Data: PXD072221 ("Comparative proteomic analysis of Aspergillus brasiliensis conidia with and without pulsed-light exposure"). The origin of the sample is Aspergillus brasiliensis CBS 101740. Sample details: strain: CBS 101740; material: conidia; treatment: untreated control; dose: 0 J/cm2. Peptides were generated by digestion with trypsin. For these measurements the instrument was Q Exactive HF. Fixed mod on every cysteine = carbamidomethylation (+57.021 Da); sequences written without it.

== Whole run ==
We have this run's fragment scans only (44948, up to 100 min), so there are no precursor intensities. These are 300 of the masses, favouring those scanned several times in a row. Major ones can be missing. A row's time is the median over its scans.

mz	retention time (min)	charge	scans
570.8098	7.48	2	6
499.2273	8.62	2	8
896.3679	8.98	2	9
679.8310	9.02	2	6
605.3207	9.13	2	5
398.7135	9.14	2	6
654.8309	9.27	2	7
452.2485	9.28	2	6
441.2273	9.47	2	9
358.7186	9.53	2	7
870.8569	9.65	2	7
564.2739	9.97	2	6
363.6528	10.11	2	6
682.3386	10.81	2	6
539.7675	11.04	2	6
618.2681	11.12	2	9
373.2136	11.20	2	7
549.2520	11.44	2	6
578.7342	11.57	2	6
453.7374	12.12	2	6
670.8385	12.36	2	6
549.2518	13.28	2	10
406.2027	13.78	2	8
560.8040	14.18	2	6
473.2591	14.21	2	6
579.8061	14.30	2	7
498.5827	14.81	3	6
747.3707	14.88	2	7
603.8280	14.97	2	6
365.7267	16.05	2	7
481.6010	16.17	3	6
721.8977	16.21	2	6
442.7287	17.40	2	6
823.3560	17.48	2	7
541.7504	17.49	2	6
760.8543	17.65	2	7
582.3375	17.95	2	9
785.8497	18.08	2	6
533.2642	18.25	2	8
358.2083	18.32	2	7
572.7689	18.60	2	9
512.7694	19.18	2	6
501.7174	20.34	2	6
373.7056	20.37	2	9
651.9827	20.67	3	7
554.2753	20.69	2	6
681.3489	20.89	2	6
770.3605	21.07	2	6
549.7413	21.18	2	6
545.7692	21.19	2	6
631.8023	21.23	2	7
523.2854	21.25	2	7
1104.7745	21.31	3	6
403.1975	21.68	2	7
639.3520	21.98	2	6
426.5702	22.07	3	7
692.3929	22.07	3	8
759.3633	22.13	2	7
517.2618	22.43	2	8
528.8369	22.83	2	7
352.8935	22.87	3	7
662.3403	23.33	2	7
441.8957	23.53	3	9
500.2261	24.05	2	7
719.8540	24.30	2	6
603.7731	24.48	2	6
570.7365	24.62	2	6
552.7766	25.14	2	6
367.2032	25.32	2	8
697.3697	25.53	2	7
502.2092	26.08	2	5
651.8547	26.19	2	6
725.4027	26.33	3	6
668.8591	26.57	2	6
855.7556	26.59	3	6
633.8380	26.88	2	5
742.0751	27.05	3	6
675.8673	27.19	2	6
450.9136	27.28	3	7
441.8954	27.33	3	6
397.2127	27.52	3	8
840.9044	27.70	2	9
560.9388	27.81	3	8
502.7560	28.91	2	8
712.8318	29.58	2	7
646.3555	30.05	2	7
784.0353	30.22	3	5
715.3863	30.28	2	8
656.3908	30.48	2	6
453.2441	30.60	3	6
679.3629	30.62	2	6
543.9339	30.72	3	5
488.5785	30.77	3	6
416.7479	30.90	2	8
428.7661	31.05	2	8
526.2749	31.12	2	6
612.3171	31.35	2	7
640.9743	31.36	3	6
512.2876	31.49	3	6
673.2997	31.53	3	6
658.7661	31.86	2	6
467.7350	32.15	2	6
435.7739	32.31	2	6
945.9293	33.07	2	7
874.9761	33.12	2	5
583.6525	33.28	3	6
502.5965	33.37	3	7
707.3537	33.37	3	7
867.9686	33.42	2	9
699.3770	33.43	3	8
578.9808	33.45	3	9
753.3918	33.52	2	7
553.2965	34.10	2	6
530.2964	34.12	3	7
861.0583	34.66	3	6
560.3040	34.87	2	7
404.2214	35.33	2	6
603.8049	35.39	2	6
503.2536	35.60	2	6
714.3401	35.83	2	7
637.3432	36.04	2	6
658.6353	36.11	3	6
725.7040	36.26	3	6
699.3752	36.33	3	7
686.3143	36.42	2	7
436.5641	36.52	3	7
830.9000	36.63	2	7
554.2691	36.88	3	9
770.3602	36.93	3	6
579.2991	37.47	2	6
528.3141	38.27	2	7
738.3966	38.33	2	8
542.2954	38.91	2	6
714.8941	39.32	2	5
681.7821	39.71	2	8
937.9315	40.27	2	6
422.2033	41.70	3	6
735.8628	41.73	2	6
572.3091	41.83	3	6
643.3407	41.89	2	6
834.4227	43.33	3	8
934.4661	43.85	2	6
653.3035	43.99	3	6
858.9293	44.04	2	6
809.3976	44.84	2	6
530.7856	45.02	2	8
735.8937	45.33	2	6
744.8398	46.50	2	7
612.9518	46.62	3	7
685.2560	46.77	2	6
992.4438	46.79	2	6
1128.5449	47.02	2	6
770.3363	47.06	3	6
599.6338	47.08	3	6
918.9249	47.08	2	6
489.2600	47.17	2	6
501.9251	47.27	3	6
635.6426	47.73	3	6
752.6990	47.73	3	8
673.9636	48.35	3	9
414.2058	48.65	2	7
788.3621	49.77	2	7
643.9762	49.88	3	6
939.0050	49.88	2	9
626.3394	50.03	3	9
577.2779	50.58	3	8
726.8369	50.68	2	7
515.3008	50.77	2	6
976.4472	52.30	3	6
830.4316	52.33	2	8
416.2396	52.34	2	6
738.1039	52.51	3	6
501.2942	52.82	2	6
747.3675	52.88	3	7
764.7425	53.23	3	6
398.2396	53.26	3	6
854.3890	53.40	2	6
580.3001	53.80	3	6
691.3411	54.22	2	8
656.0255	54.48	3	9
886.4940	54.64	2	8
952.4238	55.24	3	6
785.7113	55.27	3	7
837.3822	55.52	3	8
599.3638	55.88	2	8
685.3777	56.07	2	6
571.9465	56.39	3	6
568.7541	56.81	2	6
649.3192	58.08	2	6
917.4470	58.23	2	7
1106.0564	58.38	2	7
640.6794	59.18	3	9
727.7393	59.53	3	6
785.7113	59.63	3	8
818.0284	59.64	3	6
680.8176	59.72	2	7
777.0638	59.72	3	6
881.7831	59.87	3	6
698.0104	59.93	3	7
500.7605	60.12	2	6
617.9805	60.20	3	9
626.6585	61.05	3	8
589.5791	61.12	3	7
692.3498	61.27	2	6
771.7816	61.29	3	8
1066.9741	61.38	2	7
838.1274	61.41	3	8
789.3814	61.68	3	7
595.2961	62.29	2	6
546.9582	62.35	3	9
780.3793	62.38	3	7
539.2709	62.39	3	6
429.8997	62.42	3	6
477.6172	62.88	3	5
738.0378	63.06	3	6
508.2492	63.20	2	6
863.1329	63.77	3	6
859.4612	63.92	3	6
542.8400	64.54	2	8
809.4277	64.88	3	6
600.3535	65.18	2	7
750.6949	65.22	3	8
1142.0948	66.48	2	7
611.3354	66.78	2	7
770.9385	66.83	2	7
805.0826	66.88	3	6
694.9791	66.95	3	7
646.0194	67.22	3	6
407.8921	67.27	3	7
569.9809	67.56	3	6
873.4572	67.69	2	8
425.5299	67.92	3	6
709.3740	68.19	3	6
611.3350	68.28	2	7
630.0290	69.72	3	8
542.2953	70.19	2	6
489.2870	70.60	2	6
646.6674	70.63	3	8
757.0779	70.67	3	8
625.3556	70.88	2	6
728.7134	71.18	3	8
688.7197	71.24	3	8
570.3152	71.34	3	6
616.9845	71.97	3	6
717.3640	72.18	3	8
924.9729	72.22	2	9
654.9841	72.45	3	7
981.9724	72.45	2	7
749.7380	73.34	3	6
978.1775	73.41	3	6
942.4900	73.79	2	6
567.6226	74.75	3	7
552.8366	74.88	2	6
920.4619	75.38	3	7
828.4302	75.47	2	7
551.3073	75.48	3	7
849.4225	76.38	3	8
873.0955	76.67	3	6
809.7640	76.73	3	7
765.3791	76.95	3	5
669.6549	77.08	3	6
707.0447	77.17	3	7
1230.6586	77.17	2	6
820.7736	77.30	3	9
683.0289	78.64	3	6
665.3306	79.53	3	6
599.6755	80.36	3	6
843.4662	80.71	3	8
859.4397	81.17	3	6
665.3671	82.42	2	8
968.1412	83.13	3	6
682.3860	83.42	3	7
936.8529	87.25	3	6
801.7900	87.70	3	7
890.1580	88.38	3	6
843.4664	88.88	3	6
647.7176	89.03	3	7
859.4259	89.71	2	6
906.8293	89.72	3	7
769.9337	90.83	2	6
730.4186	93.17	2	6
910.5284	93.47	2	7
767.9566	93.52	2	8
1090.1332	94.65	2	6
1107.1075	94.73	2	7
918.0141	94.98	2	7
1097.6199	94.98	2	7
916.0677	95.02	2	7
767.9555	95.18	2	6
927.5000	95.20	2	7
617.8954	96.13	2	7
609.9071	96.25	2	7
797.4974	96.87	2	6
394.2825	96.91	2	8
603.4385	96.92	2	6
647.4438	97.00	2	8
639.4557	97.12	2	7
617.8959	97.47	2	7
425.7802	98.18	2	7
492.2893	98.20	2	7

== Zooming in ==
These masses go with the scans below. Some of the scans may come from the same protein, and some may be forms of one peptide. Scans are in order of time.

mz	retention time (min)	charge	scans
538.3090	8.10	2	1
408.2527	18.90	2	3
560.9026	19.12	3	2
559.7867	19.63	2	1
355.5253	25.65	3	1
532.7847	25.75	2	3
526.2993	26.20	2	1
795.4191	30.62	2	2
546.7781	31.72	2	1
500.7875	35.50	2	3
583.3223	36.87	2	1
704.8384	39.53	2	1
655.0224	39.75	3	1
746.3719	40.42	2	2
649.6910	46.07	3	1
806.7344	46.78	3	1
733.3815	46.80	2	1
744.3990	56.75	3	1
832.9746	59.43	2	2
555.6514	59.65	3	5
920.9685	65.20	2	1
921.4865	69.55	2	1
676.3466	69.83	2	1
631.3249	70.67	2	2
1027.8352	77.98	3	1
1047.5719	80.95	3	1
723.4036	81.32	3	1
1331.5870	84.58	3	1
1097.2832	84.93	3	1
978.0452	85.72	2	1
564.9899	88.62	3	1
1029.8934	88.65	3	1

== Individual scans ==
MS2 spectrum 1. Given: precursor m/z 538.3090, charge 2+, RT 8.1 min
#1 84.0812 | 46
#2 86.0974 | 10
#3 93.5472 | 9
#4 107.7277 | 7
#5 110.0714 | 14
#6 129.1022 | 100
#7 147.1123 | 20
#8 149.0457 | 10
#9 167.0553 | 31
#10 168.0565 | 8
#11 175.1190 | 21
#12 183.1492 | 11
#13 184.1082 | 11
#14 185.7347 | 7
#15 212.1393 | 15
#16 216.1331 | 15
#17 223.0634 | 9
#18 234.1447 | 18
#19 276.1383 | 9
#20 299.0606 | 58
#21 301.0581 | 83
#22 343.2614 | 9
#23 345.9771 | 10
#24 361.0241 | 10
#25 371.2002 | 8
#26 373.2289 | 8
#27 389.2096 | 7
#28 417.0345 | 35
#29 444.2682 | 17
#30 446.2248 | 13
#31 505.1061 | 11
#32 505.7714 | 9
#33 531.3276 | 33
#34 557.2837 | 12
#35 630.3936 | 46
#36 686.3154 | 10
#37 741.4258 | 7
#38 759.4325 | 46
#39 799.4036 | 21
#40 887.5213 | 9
Candidate peptides:
1) TSKEVATAIR, very high
Assignments: 630.3936: y6 | 759.4325: y7 | 84.0812: K-17 immonium | 531.3276: y5 | 175.1190: y1 | 444.2682: y8^2+ | 446.2248: b4 | 86.0974: L/I immonium | 887.5213: y8 | 741.4258: y7-18

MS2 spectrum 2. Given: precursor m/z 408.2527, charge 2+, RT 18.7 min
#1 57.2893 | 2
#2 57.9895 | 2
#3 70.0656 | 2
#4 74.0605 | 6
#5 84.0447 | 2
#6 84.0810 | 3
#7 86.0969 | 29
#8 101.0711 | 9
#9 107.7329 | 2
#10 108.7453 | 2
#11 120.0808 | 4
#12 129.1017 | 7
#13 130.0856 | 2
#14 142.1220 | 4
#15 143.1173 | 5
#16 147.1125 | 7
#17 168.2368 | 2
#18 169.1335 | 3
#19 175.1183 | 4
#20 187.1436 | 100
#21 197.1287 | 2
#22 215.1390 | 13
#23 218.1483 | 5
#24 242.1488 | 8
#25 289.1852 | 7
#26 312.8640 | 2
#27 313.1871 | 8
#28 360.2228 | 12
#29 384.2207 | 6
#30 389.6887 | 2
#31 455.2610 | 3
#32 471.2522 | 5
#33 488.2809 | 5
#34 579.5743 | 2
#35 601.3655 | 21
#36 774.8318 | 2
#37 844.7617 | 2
Candidate peptides:
1) TILQAAAK, very high
Assignments: 187.1436: a2 | 86.0969: L/I immonium | 601.3655: y6 | 215.1390: b2 | 360.2228: y4 | 101.0711: Q immonium | 242.1488: internal LQ | 313.1871: internal LQA | 289.1852: y3 | 147.1125: y1 | 129.1017: y1-18 | 384.2207: internal LQAA | 74.0605: a1 | 488.2809: y5 | 218.1483: y2 | 471.2522: y5-17 | 84.0810: K-17 immonium | 130.0856: y1-17 | 84.0447: Q-17 immonium | 197.1287: b2-18

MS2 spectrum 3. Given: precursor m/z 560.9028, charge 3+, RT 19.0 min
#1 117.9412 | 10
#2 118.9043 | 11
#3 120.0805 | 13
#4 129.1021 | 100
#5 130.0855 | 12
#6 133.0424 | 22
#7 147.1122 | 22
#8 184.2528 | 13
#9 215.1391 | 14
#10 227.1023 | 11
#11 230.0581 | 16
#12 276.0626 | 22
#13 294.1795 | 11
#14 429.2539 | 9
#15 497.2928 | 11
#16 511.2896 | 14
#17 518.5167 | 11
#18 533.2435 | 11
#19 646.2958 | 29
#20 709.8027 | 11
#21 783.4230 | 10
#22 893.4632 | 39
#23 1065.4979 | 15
Candidate peptides:
1) CDNPECPRPTCFK, high
Assignments: 129.1021: y1-18 | 646.2958: y10^2+ | 133.0424: a1 | 276.0626: b2 | 147.1122: y1 | 1065.4979: y8 | 120.0805: F immonium | 130.0855: y1-17 | 533.2435: y8^2+ | 294.1795: y2

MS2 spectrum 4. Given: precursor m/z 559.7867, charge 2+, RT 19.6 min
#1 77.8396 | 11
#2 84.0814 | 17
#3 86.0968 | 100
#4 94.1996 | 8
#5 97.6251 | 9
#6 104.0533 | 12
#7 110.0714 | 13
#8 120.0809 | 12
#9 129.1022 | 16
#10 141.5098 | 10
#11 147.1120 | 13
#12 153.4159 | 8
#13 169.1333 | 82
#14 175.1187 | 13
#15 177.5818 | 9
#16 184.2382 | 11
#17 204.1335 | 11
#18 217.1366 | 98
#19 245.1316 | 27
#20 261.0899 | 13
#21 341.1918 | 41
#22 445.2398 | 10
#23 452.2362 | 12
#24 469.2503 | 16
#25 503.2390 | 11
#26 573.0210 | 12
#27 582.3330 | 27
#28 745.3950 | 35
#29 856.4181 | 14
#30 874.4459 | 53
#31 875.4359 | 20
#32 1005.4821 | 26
Candidate peptides:
1) IMEYIQHGK, very high
Assignments: 86.0968: L/I immonium | 217.1366: a2 | 874.4459: y7 | 341.1918: y3 | 745.3950: y6 | 245.1316: b2 | 582.3330: y5 | 1005.4821: y8 | 84.0814: K-17 immonium | 469.2503: y4 | 129.1022: y1-18 | 856.4181: y7-18 | 110.0714: H immonium | 147.1120: y1 | 261.0899: internal ME | 104.0533: M immonium | 204.1335: y2 | 503.2390: y8^2+

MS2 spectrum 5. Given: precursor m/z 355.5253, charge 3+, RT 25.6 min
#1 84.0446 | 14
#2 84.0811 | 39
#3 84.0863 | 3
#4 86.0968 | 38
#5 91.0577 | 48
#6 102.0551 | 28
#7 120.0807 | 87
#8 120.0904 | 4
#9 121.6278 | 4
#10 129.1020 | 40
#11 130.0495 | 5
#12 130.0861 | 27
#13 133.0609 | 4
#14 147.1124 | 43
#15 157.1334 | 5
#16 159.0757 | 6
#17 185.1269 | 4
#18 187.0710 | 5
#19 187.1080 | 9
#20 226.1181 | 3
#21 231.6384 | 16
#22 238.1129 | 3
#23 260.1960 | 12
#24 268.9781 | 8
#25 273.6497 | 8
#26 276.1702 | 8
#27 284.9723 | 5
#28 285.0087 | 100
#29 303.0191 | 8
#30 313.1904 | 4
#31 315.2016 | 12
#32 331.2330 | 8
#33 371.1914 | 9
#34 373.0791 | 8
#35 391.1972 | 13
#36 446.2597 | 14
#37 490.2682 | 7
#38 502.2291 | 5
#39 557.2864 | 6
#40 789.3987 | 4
Candidate peptides:
1) FKDVEDAIK, very high
Assignments: 120.0807: F immonium | 147.1124: y1 | 129.1020: y1-18 | 84.0811: K-17 immonium | 86.0968: L/I immonium | 102.0551: E immonium | 130.0861: y1-17 | 446.2597: y4 | 84.0446: E-18 immonium | 391.1972: b3 | 260.1960: y2 | 276.1702: b2 | 331.2330: y3 | 490.2682: b4 | 557.2864: y5-18 | 789.3987: y7

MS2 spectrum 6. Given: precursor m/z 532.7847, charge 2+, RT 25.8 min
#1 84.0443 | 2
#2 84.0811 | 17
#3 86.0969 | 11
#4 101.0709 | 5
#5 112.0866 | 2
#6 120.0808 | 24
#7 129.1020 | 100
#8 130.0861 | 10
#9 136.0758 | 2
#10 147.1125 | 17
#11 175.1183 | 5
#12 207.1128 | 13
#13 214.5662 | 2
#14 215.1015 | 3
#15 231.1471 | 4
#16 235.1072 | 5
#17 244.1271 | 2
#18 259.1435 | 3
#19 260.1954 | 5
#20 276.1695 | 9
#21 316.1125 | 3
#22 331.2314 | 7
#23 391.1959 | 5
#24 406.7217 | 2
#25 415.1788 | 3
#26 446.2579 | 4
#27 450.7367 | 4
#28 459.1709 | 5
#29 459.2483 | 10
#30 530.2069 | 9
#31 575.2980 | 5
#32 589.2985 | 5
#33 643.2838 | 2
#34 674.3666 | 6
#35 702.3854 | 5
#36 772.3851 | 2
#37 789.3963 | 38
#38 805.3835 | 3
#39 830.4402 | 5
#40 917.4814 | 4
The same neutral mass as scan 5, at another charge and at about the same time. The peaks in common include that scan's b2, b3, y1, y2, y3, y4 and y7.
Candidate peptides:
1) FKDVEDAIK, very high
Assignments: 129.1020: y1-18 | 789.3963: y7 | 120.0808: F immonium | 147.1125: y1 | 84.0811: K-17 immonium | 86.0969: L/I immonium | 459.2483: y8^2+ | 130.0861: y1-17 | 276.1695: b2 | 331.2314: y3 | 674.3666: y6 | 260.1954: y2 | 575.2980: y5 | 391.1959: b3 | 459.1709: internal DVED | 917.4814: y8 | 446.2579: y4 | 450.7367: y8-17^2+ | 415.1788: internal VEDA | 259.1435: b2-17 | 316.1125: internal EDA | 215.1015: internal DV | 84.0443: E-18 immonium | 244.1271: internal KD

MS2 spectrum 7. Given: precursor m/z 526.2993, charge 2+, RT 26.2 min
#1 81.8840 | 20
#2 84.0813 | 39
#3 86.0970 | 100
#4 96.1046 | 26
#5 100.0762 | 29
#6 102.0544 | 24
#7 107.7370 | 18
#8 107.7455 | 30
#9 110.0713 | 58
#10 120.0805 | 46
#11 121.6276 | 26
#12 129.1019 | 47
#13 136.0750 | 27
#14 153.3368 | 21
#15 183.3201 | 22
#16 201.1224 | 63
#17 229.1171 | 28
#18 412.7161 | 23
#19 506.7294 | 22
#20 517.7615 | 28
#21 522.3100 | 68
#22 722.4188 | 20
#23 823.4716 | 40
Candidate peptides:
1) VETSIPHLR, high
Assignments: 86.0970: L/I immonium | 522.3100: y4 | 201.1224: a2 | 110.0713: H immonium | 823.4716: y7 | 229.1171: b2 | 102.0544: E immonium | 722.4188: y6

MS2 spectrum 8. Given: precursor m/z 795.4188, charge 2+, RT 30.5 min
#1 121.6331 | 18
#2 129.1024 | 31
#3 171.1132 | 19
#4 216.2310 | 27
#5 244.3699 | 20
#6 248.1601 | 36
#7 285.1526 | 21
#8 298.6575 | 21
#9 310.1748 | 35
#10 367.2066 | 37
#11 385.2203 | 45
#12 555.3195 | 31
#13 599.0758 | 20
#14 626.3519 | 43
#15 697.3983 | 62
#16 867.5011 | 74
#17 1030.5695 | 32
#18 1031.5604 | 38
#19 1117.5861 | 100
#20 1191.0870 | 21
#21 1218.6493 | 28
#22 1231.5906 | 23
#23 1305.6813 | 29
Candidate peptides:
1) IGNSTSYGLAAGIHTK, very high
Assignments: 1117.5861: y11 | 867.5011: y9 | 697.3983: y7 | 385.2203: y3 | 626.3519: y6 | 367.2066: y3-18 | 248.1601: y2 | 1030.5695: y10 | 555.3195: y5 | 129.1024: y1-18 | 1305.6813: y13 | 1218.6493: y12 | 285.1526: b3 | 171.1132: b2

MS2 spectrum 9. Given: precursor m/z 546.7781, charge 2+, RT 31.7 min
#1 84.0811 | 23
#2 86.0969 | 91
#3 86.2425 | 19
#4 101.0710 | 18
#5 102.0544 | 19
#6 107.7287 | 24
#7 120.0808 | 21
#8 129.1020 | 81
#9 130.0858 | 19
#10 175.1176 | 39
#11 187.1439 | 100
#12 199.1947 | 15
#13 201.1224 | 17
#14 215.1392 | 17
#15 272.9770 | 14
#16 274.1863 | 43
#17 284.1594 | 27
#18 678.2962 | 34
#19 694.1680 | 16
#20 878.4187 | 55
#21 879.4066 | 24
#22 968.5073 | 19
Candidate peptides:
1) TLSISSDDVR, moderate
Assignments: 187.1439: a2 | 86.0969: L/I immonium | 878.4187: y8 | 274.1863: y2 | 175.1176: y1 | 678.2962: y6 | 284.1594: b3-18 | 201.1224: internal LS | 215.1392: b2

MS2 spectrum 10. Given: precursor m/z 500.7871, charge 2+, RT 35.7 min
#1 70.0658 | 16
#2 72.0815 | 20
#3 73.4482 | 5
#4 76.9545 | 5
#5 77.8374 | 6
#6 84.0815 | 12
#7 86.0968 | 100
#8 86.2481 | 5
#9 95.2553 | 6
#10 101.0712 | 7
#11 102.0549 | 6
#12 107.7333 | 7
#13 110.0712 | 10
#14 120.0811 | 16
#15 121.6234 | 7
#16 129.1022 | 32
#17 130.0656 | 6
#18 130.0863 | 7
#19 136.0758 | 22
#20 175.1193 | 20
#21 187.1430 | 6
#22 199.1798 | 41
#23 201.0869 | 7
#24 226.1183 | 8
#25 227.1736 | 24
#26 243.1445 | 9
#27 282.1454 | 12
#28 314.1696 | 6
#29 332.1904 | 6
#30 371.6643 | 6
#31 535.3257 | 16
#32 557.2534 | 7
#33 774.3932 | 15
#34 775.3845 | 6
Candidate peptides: not identified

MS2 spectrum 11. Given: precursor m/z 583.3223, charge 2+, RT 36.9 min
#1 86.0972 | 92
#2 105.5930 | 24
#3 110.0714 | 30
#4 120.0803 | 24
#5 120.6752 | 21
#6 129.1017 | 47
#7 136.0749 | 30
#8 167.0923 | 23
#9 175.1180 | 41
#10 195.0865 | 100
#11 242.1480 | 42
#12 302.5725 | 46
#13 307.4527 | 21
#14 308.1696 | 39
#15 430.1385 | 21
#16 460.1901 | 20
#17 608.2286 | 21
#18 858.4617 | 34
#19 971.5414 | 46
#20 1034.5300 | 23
Candidate peptides:
1) GHLAEAADLLR, high
Assignments: 195.0865: b2 | 86.0972: L/I immonium | 971.5414: y9 | 175.1180: y1 | 308.1696: b3 | 858.4617: y8 | 110.0714: H immonium | 167.0923: a2

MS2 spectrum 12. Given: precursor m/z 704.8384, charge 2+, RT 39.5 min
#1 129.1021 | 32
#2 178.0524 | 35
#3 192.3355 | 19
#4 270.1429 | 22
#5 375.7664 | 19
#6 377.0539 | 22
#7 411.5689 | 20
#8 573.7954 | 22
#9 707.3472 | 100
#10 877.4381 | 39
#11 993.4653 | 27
Candidate peptides:
1) SSLEDGLPQSGYR, low
Assignments: 707.3472: y6 | 877.4381: y8 | 270.1429: b3-18

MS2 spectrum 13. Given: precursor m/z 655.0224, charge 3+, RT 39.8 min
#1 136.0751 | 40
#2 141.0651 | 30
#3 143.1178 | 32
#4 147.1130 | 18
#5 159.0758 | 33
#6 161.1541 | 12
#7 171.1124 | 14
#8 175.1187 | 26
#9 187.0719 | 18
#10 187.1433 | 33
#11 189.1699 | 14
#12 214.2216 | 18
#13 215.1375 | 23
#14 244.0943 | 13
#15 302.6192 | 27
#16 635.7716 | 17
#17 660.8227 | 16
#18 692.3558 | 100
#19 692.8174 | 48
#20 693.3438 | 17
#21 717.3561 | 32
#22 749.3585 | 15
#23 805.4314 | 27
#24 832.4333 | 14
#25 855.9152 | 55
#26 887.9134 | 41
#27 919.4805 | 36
Candidate peptides:
1) LTKNEVLM[Oxidation]VNIGSTATGAK, high
Assignments: 692.3558: y8 | 919.4805: y10 | 187.1433: a2 | 805.4314: y9 | 215.1375: b2 | 147.1130: y1

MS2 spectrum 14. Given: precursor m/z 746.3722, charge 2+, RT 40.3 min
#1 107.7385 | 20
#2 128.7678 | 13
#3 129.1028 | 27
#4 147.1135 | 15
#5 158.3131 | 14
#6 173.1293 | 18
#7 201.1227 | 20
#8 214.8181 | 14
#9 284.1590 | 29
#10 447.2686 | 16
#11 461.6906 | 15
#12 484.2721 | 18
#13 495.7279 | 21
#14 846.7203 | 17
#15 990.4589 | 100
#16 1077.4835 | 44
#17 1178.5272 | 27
Candidate peptides:
1) LSLTSPACTEVGEK, high
Assignments: 990.4589: y9 | 1077.4835: y10 | 1178.5272: y11 | 129.1028: y1-18 | 495.7279: y9^2+ | 201.1227: b2 | 484.2721: b5-18 | 173.1293: a2 | 147.1135: y1

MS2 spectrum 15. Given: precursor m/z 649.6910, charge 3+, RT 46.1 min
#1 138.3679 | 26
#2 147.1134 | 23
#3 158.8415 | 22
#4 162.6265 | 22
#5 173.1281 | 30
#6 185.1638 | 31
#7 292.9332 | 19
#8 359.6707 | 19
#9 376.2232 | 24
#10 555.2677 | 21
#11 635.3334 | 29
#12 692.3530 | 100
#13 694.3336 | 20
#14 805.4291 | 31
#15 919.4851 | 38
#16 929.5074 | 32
Relative to scan 13, this peptide measures about 15.99 Da lighter. Shared peaks include scan 13's y1, y8, y9 and y10.
Candidate peptides:
1) LTKNEVLMVNIGSTATGAK, high
Assignments: 692.3530: y8 | 919.4851: y10 | 929.5074: b8 | 805.4291: y9 | 635.3334: y7 | 376.2232: y4 | 147.1134: y1

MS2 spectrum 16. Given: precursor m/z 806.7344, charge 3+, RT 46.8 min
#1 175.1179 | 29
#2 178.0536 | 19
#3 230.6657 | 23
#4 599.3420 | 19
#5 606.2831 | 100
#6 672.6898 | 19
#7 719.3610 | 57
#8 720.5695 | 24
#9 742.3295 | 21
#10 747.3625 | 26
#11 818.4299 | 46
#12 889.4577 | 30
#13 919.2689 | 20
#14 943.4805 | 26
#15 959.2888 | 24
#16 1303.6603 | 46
Candidate peptides:
1) AKEEESGVLATPESTAVLGEASSR, high
Assignments: 606.2831: y6 | 719.3610: y7 | 818.4299: y8 | 1303.6603: y13 | 889.4577: y9 | 175.1179: y1 | 943.4805: b9

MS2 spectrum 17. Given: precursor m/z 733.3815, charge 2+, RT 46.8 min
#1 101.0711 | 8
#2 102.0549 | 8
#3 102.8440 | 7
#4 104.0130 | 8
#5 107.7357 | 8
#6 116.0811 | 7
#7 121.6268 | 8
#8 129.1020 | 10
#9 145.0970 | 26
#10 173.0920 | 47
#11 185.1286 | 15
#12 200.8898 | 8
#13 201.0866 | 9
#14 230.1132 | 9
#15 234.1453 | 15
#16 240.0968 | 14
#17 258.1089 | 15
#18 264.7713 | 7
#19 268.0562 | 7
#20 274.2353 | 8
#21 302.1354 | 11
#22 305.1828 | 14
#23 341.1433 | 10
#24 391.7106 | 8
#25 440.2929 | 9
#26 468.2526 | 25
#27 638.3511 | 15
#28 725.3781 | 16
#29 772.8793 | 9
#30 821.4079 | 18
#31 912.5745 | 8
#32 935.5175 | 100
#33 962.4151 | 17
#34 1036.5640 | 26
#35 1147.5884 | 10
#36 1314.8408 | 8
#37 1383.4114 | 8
Candidate peptides:
1) TAEQTPLSGLYASK, very high
Assignments: 935.5175: y9 | 173.0920: b2 | 145.0970: a2 | 1036.5640: y10 | 468.2526: y4 | 725.3781: y7 | 258.1089: internal EQ | 234.1453: y2 | 638.3511: y6 | 240.0968: internal EQ-18 | 305.1828: y3 | 302.1354: b3 | 129.1020: y1-18 | 1147.5884: y11-17 | 230.1132: internal QT | 201.0866: internal AE | 101.0711: Q immonium | 102.0549: E immonium

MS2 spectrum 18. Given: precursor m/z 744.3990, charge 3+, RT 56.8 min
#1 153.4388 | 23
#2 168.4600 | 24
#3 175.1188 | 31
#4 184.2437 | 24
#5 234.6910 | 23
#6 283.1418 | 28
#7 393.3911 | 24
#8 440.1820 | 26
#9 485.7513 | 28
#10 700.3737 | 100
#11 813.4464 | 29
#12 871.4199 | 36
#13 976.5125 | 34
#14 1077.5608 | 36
Candidate peptides:
1) RPEGGSSSLVALTYIPSNAGVR, high
Assignments: 700.3737: y7 | 871.4199: b9 | 1077.5608: y10 | 976.5125: y9 | 175.1188: y1 | 813.4464: y8 | 485.7513: b10^2+

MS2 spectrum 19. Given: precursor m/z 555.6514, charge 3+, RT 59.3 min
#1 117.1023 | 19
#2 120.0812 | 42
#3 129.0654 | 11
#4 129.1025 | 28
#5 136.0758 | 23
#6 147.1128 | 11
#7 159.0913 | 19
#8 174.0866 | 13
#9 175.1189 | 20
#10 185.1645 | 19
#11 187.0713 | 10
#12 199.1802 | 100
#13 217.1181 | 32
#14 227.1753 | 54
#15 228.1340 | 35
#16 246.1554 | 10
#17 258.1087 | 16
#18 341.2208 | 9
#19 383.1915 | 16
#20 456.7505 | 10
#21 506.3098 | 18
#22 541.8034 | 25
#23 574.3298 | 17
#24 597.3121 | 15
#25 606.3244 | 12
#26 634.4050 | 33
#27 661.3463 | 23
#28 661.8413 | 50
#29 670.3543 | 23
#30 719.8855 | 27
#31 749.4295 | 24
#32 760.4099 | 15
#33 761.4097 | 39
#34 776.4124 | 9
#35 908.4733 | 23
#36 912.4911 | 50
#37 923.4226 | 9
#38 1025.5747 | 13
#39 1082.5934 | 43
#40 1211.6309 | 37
Candidate peptides:
1) ILVQEGIYDKFIAR, very high
Assignments: 199.1802: a2 | 227.1753: b2 | 912.4911: y7 | 661.8413: y11-17^2+ | 1082.5934: y9 | 120.0812: F immonium | 1211.6309: y10 | 228.1340: internal VQ | 634.4050: y5 | 719.8855: y12^2+ | 541.8034: y9^2+ | 749.4295: y6 | 136.0758: Y immonium | 661.3463: y11-18^2+ | 670.3543: y11^2+ | 175.1189: y1 | 506.3098: y4 | 258.1087: internal QE | 597.3121: y10-18^2+ | 1025.5747: y8 | 606.3244: y10^2+ | 246.1554: y2 | 187.0713: internal EG | 456.7505: y7^2+ | 341.2208: internal LVQ

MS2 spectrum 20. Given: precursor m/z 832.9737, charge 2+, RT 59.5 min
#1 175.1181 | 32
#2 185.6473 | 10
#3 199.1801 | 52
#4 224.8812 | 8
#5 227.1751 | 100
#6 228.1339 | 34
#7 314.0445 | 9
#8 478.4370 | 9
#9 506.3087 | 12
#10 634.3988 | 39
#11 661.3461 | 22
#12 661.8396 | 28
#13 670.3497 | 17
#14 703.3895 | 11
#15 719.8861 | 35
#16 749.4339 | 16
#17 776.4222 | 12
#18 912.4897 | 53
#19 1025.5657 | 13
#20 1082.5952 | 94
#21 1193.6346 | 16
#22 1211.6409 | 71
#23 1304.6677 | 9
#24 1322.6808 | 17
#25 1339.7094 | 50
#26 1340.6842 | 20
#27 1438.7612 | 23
The same neutral mass as scan 19, in a different charge state and at about the same time. Recurring here: scan 19's y5, y6, y7, y8, y9, y10, y11^2+ and y12^2+.
Candidate peptides:
1) ILVQEGIYDKFIAR, very high
Assignments: 227.1751: b2 | 1082.5952: y9 | 1211.6409: y10 | 912.4897: y7 | 199.1801: a2 | 1339.7094: y11 | 634.3988: y5 | 719.8861: y12^2+ | 228.1339: internal VQ | 175.1181: y1 | 661.8396: y11-17^2+ | 1438.7612: y12 | 661.3461: y11-18^2+ | 670.3497: y11^2+ | 1322.6808: y11-17 | 1193.6346: y10-18 | 749.4339: y6 | 1025.5657: y8 | 506.3087: y4 | 776.4222: y13^2+

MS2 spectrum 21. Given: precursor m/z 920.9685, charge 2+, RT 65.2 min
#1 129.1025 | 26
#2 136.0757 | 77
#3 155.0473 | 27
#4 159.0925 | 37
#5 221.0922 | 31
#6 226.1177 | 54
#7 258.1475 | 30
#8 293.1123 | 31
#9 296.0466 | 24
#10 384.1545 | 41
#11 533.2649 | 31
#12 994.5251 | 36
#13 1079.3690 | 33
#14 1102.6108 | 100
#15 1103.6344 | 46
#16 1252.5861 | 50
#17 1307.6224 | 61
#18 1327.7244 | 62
Candidate peptides:
1) YGYEPQPVQLQVSFGK isolated at M+1, high
Assignments: 1102.6108: y10 | 136.0757: Y immonium | 1327.7244: y12 | 384.1545: b3 | 221.0922: b2 | 129.1025: y1-18

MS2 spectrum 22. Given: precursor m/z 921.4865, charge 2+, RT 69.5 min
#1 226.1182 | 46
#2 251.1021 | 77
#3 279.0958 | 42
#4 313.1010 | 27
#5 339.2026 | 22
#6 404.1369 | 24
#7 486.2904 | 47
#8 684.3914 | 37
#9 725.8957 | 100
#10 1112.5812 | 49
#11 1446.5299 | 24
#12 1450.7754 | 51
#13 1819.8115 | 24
Candidate peptides:
1) DYLPGALGGNVTPTPLEK, high
Assignments: 725.8957: y15^2+ | 251.1021: a2 | 1450.7754: y15 | 1112.5812: y11 | 486.2904: y4 | 226.1182: internal PGA | 279.0958: b2 | 684.3914: y6 | 339.2026: internal LPGA

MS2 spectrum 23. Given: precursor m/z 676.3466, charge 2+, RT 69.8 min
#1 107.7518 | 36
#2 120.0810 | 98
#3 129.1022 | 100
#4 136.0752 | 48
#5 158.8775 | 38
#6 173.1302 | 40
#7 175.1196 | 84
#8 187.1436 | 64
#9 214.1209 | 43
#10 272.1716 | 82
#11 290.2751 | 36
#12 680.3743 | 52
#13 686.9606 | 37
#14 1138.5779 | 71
Candidate peptides:
1) VNTEDLFASLSR, moderate
Assignments: 120.0810: F immonium | 175.1196: y1 | 1138.5779: y10 | 680.3743: y6 | 214.1209: b2

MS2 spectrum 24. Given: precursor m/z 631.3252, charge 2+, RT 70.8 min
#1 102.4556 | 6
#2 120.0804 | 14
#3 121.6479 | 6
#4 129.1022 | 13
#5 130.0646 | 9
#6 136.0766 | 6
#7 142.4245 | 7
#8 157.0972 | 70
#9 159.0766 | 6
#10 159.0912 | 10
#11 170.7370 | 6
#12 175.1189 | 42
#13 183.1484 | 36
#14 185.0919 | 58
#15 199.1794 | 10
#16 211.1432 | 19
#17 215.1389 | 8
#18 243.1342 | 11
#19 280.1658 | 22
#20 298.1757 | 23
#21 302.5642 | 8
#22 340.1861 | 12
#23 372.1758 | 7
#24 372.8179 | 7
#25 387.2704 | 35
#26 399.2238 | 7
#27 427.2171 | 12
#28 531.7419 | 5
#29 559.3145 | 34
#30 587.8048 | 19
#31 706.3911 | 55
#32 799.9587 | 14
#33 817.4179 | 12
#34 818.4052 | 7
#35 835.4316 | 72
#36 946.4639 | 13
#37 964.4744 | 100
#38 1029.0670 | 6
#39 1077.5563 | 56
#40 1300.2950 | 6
Candidate peptides:
1) SPLEEFGDVLR, very high
Assignments: 964.4744: y8 | 835.4316: y7 | 157.0972: a2 | 185.0919: b2 | 1077.5563: y9 | 706.3911: y6 | 175.1189: y1 | 183.1484: internal PL-28 | 387.2704: y3 | 559.3145: y5 | 298.1757: b3 | 280.1658: y5^2+ | 211.1432: internal PL | 587.8048: y10^2+ | 120.0804: F immonium | 946.4639: y8-18 | 427.2171: b4 | 340.1861: internal PLE | 817.4179: y7-18 | 243.1342: internal LE | 215.1389: internal LE-28 | 399.2238: a4 | 818.4052: y7-17 | 372.1758: internal LEE

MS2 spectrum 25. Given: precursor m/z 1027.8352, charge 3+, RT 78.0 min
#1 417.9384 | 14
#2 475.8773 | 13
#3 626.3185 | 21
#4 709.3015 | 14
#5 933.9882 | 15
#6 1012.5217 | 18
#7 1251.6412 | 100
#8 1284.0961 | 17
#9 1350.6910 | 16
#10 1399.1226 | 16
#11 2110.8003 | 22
Candidate peptides:
1) AGTVWVNSYNM[Oxidation]LSYQVPFGGFKESGIGR isolated at M+1, very low
2) AGTVWVN[Deamidated]SYNM[Oxidation]LSYQVPFGGFKESGIGR, very low
3) AGTVWVNSYN[Deamidated]M[Oxidation]LSYQVPFGGFKESGIGR, very low
4) AGTVW[Oxidation]VNSYNMLSYQVPFGGFKESGIGR isolated at M+1, very low
Assignments (first sequence): 1251.6412: y12 | 626.3185: y12^2+ | 1350.6910: y13

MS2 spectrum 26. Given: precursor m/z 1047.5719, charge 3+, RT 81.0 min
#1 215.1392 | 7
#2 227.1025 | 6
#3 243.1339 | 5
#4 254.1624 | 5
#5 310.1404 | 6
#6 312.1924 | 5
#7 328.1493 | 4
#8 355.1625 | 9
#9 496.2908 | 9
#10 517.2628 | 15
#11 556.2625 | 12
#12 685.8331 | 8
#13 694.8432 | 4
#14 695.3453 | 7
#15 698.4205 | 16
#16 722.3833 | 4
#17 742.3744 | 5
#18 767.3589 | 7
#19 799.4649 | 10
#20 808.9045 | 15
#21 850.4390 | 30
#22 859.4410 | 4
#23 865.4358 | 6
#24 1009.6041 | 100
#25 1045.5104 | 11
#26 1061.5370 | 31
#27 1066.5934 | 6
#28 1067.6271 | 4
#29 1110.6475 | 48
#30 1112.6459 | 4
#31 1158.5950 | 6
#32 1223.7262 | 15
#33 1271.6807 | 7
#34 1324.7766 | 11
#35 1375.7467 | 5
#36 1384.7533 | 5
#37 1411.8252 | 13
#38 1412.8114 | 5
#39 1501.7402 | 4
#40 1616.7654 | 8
Candidate peptides:
1) RPELPEQPNPETLDLSTLTPLTPEIIAR, high
Assignments: 1009.6041: y9 | 1110.6475: y10 | 1061.5370: b9 | 850.4390: b7 | 698.4205: y6 | 808.9045: b14^2+ | 1223.7262: y11 | 1411.8252: y13 | 556.2625: internal PETLD | 1324.7766: y12 | 799.4649: y7 | 496.2908: b4 | 355.1625: internal PEQ | 685.8331: b12-18^2+ | 1616.7654: b14 | 215.1392: internal TL | 310.1404: internal PET-18 | 227.1025: internal PE | 1158.5950: b10 | 865.4358: b15^2+ | 312.1924: internal LTP | 243.1339: internal EL | 254.1624: b2 | 742.3744: b13-18^2+ | 328.1493: internal PET | 1501.7402: b13 | 722.3833: b6 | 694.8432: b12^2+

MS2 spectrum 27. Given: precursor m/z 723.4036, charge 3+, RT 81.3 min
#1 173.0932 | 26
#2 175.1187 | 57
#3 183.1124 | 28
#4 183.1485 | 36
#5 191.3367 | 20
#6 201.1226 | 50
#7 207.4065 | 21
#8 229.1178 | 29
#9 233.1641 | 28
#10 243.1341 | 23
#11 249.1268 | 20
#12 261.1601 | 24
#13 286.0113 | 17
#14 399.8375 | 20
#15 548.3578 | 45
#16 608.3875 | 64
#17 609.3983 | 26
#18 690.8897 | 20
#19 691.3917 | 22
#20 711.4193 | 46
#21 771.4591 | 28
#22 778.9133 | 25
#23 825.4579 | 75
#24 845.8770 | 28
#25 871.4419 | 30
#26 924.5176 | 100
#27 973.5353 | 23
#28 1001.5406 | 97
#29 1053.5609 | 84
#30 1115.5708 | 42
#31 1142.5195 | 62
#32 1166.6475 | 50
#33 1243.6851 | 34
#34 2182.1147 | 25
Candidate peptides:
1) GRLPAIYTELEVNYFLLR isolated at M+1, very high
Assignments: 924.5176: y7 | 1001.5406: b9 | 1053.5609: y8 | 825.4579: y6 | 608.3875: b6 | 175.1187: y1 | 1166.6475: y9 | 201.1226: internal EV-28 | 711.4193: y5 | 548.3578: y4 | 1243.6851: b11 | 229.1178: internal EV | 233.1641: internal FL-28 | 771.4591: b7 | 261.1601: internal FL | 243.1341: internal EL

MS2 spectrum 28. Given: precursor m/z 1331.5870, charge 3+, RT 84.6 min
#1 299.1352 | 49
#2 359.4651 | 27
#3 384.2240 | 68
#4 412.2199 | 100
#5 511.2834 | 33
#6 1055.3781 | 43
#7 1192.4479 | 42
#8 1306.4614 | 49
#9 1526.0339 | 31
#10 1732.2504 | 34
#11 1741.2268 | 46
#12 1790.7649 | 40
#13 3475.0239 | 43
Candidate peptides:
1) SPNIVFN[Deamidated]DADIDNAISWANFGIFYNHGQCCCAGSR isolated at M+1, very low
2) SPNIVFNDADIDNAISWAN[Deamidated]FGIFYNHGQCCCAGSR isolated at M+1, very low
3) SPNIVFNDADIDN[Deamidated]AISWANFGIFYNHGQCCCAGSR isolated at M+1, very low
Assignments (first sequence): 412.2199: b4 | 384.2240: a4 | 299.1352: b3 | 1306.4614: y11 | 1741.2268: y30^2+ | 1055.3781: y9 | 1192.4479: y10 | 1790.7649: y31^2+ | 1732.2504: y30-18^2+ | 511.2834: b5

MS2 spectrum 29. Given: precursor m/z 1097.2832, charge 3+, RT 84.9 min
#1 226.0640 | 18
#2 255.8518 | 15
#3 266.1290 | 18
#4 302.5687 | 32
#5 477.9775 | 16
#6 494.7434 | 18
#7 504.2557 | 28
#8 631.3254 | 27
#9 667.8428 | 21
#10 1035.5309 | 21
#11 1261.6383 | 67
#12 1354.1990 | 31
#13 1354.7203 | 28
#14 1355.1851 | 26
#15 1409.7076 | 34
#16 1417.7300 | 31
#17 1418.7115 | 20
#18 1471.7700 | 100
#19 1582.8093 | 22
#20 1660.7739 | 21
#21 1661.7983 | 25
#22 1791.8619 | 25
Candidate peptides:
1) ILDVLGPEVVKDIDVVIPIPETSTTSAAAVAR isolated at M+1, low
Assignments: 1471.7700: y15 | 1261.6383: y13 | 631.3254: y13^2+ | 1035.5309: y11

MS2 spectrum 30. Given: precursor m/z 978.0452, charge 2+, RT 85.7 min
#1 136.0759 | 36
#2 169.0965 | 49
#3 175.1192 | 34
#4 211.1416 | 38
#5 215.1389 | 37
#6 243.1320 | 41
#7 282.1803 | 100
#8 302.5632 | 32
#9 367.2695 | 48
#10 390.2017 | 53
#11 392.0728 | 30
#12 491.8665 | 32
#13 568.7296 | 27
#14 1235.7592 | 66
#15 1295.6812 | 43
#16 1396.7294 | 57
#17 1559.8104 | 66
Candidate peptides:
1) LPAIYTELEVNYFLLR isolated at M+1, high
Assignments: 282.1803: b3 | 1559.8104: y12 | 1396.7294: y11 | 169.0965: internal PA | 1295.6812: y10 | 243.1320: internal EL | 211.1416: b2 | 215.1389: internal EL-28 | 136.0759: Y immonium | 175.1192: y1

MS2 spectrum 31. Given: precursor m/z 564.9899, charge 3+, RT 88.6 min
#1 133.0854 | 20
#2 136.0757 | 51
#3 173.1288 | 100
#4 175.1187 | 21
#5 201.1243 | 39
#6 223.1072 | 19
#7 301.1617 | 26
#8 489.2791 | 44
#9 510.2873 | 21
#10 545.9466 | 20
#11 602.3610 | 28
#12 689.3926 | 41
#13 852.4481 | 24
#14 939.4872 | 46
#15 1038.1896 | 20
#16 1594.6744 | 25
Candidate peptides:
1) SIVDLLISYSLVQSR, very high
Assignments: 173.1288: a2 | 136.0757: Y immonium | 939.4872: y8 | 489.2791: y4 | 689.3926: y6 | 201.1243: b2 | 602.3610: y5 | 852.4481: y7 | 510.2873: b5-18 | 175.1187: y1

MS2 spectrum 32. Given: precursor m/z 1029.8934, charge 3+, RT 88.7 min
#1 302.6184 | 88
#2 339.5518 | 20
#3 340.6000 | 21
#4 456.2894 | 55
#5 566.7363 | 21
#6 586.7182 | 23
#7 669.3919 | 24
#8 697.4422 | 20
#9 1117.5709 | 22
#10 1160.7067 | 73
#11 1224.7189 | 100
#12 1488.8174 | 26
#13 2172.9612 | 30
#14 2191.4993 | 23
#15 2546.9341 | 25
Candidate peptides:
1) LTLNNIPSTSDFLSSTGLPLGM[Oxidation]ILQPLAR isolated at M+2, low
Assignments: 1224.7189: y11 | 456.2894: y4 | 669.3919: b6 | 697.4422: y6

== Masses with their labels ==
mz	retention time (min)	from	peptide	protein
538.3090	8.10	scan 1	TSKEVATAIR	Small ribosomal subunit protein uS5 (A0A1L9U4B5)
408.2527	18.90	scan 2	TILQAAAK	Aldehyde dehydrogenase (A0A1L9UPC5)
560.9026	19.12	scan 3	CDNPECPRPTCFK	Eukaryotic translation initiation factor 2 subunit gamma (A0A1L9UHY7)
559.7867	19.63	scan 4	IMEYIQHGK	Aldehyde dehydrogenase (A0A1L9UPC5)
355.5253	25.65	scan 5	FKDVEDAIK	Aldehyde dehydrogenase (A0A1L9UPC5)
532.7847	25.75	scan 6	FKDVEDAIK	Aldehyde dehydrogenase (A0A1L9UPC5)
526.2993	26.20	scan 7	VETSIPHLR	fumarate hydratase (A0A1L9UEA4)
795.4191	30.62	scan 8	IGNSTSYGLAAGIHTK	Aldehyde dehydrogenase (A0A1L9UPC5)
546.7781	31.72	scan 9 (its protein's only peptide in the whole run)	TLSISSDDVR (uncertain)	Exocyst complex component Sec3 PIP2-binding N-terminal domain-containing protein (A0A1L9UU47), if the peptide is right (rests on one peptide)
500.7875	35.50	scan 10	unknown	-
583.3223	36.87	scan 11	GHLAEAADLLR	Nuclear pore complex protein Nup85 (A0A1L9U4G9)
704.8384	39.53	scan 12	SSLEDGLPQSGYR (uncertain)	Nuclear pore complex protein Nup85 (A0A1L9U4G9), if the peptide is right
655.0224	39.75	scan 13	LTKNEVLM[Oxidation]VNIGSTATGAK	Eukaryotic translation initiation factor 2 subunit gamma (A0A1L9UHY7)
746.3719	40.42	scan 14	LSLTSPACTEVGEK	Eukaryotic translation initiation factor 2 subunit gamma (A0A1L9UHY7)
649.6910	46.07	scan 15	LTKNEVLMVNIGSTATGAK	Eukaryotic translation initiation factor 2 subunit gamma (A0A1L9UHY7)
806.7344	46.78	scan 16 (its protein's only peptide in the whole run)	AKEEESGVLATPESTAVLGEASSR	Histone acetyltransferase type B catalytic subunit (A0A1L9UXG9) (rests on one peptide)
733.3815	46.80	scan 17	TAEQTPLSGLYASK	Aldehyde dehydrogenase (A0A1L9UPC5)
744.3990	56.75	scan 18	RPEGGSSSLVALTYIPSNAGVR	Twinfilin (A0A1L9U670)
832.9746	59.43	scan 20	ILVQEGIYDKFIAR	Aldehyde dehydrogenase (A0A1L9UPC5)
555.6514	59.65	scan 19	ILVQEGIYDKFIAR	Aldehyde dehydrogenase (A0A1L9UPC5)
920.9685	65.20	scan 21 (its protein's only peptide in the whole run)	YGYEPQPVQLQVSFGK isolated at M+1	Amine oxidase domain-containing protein (A0A1L9URR9) (rests on one peptide)
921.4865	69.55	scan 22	DYLPGALGGNVTPTPLEK	Enoyl reductase (ER) domain-containing protein (A0A1L9UNP7)
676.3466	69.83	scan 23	VNTEDLFASLSR (uncertain)	amidophosphoribosyltransferase (A0A1L9UBT6), if the peptide is right
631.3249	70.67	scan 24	SPLEEFGDVLR	Small ribosomal subunit protein uS5 (A0A1L9U4B5)
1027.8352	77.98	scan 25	AGTVWVNSYNM[Oxidation]LSYQVPFGGFKESGIGR isolated at M+1 (only a guess)	Aldehyde dehydrogenase (A0A1L9UPC5), if the peptide is right
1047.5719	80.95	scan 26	RPELPEQPNPETLDLSTLTPLTPEIIAR	Eukaryotic translation initiation factor 2 subunit gamma (A0A1L9UHY7)
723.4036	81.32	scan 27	GRLPAIYTELEVNYFLLR isolated at M+1	Eukaryotic translation initiation factor 2 subunit gamma (A0A1L9UHY7)
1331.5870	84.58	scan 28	SPNIVFN[Deamidated]DADIDNAISWANFGIFYNHGQCCCAGSR isolated at M+1 (only a guess)	Aldehyde dehydrogenase (A0A1L9UPC5), if the peptide is right
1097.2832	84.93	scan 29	ILDVLGPEVVKDIDVVIPIPETSTTSAAAVAR isolated at M+1 (uncertain)	amidophosphoribosyltransferase (A0A1L9UBT6), if the peptide is right
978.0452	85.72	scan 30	LPAIYTELEVNYFLLR isolated at M+1	Eukaryotic translation initiation factor 2 subunit gamma (A0A1L9UHY7)
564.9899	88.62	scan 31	SIVDLLISYSLVQSR	Nuclear pore complex protein Nup85 (A0A1L9U4G9)
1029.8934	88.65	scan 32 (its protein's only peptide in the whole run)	LTLNNIPSTSDFLSSTGLPLGM[Oxidation]ILQPLAR isolated at M+2 (uncertain)	Sec23/Sec24 family protein (A0A1L9UJW3), if the peptide is right (rests on one peptide)

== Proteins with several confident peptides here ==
- Scans 1 and 24: 2 peptides of Small ribosomal subunit protein uS5 (ASPBRDRAFT_137768, A0A1L9U4B5). These scans cover residues 123-132 and 244-254 of its 259 residues.
- Scans 2, 4, 5, 6, 8, 17, 19 and 20: 6 peptides of Aldehyde dehydrogenase (ASPBRDRAFT_194438, A0A1L9UPC5). These scans cover residues 190-203, 249-256, 305-318, 350-358 and 407-431 of its 497 residues. Scans 25 and 28 may belong here too.
- Scans 3, 13, 14, 15, 26, 27 and 30: 6 peptides of Eukaryotic translation initiation factor 2 subunit gamma (ASPBRDRAFT_66284, A0A1L9UHY7). These scans cover residues 55-82, 135-147, 406-423, 441-459 and 470-483 of its 513 residues.
- Scans 11 and 31: 2 peptides of Nuclear pore complex protein Nup85 (ASPBRDRAFT_137580, A0A1L9U4G9). These scans cover residues 415-425 and 835-849 of its 1127 residues. Scan 12 may belong here too.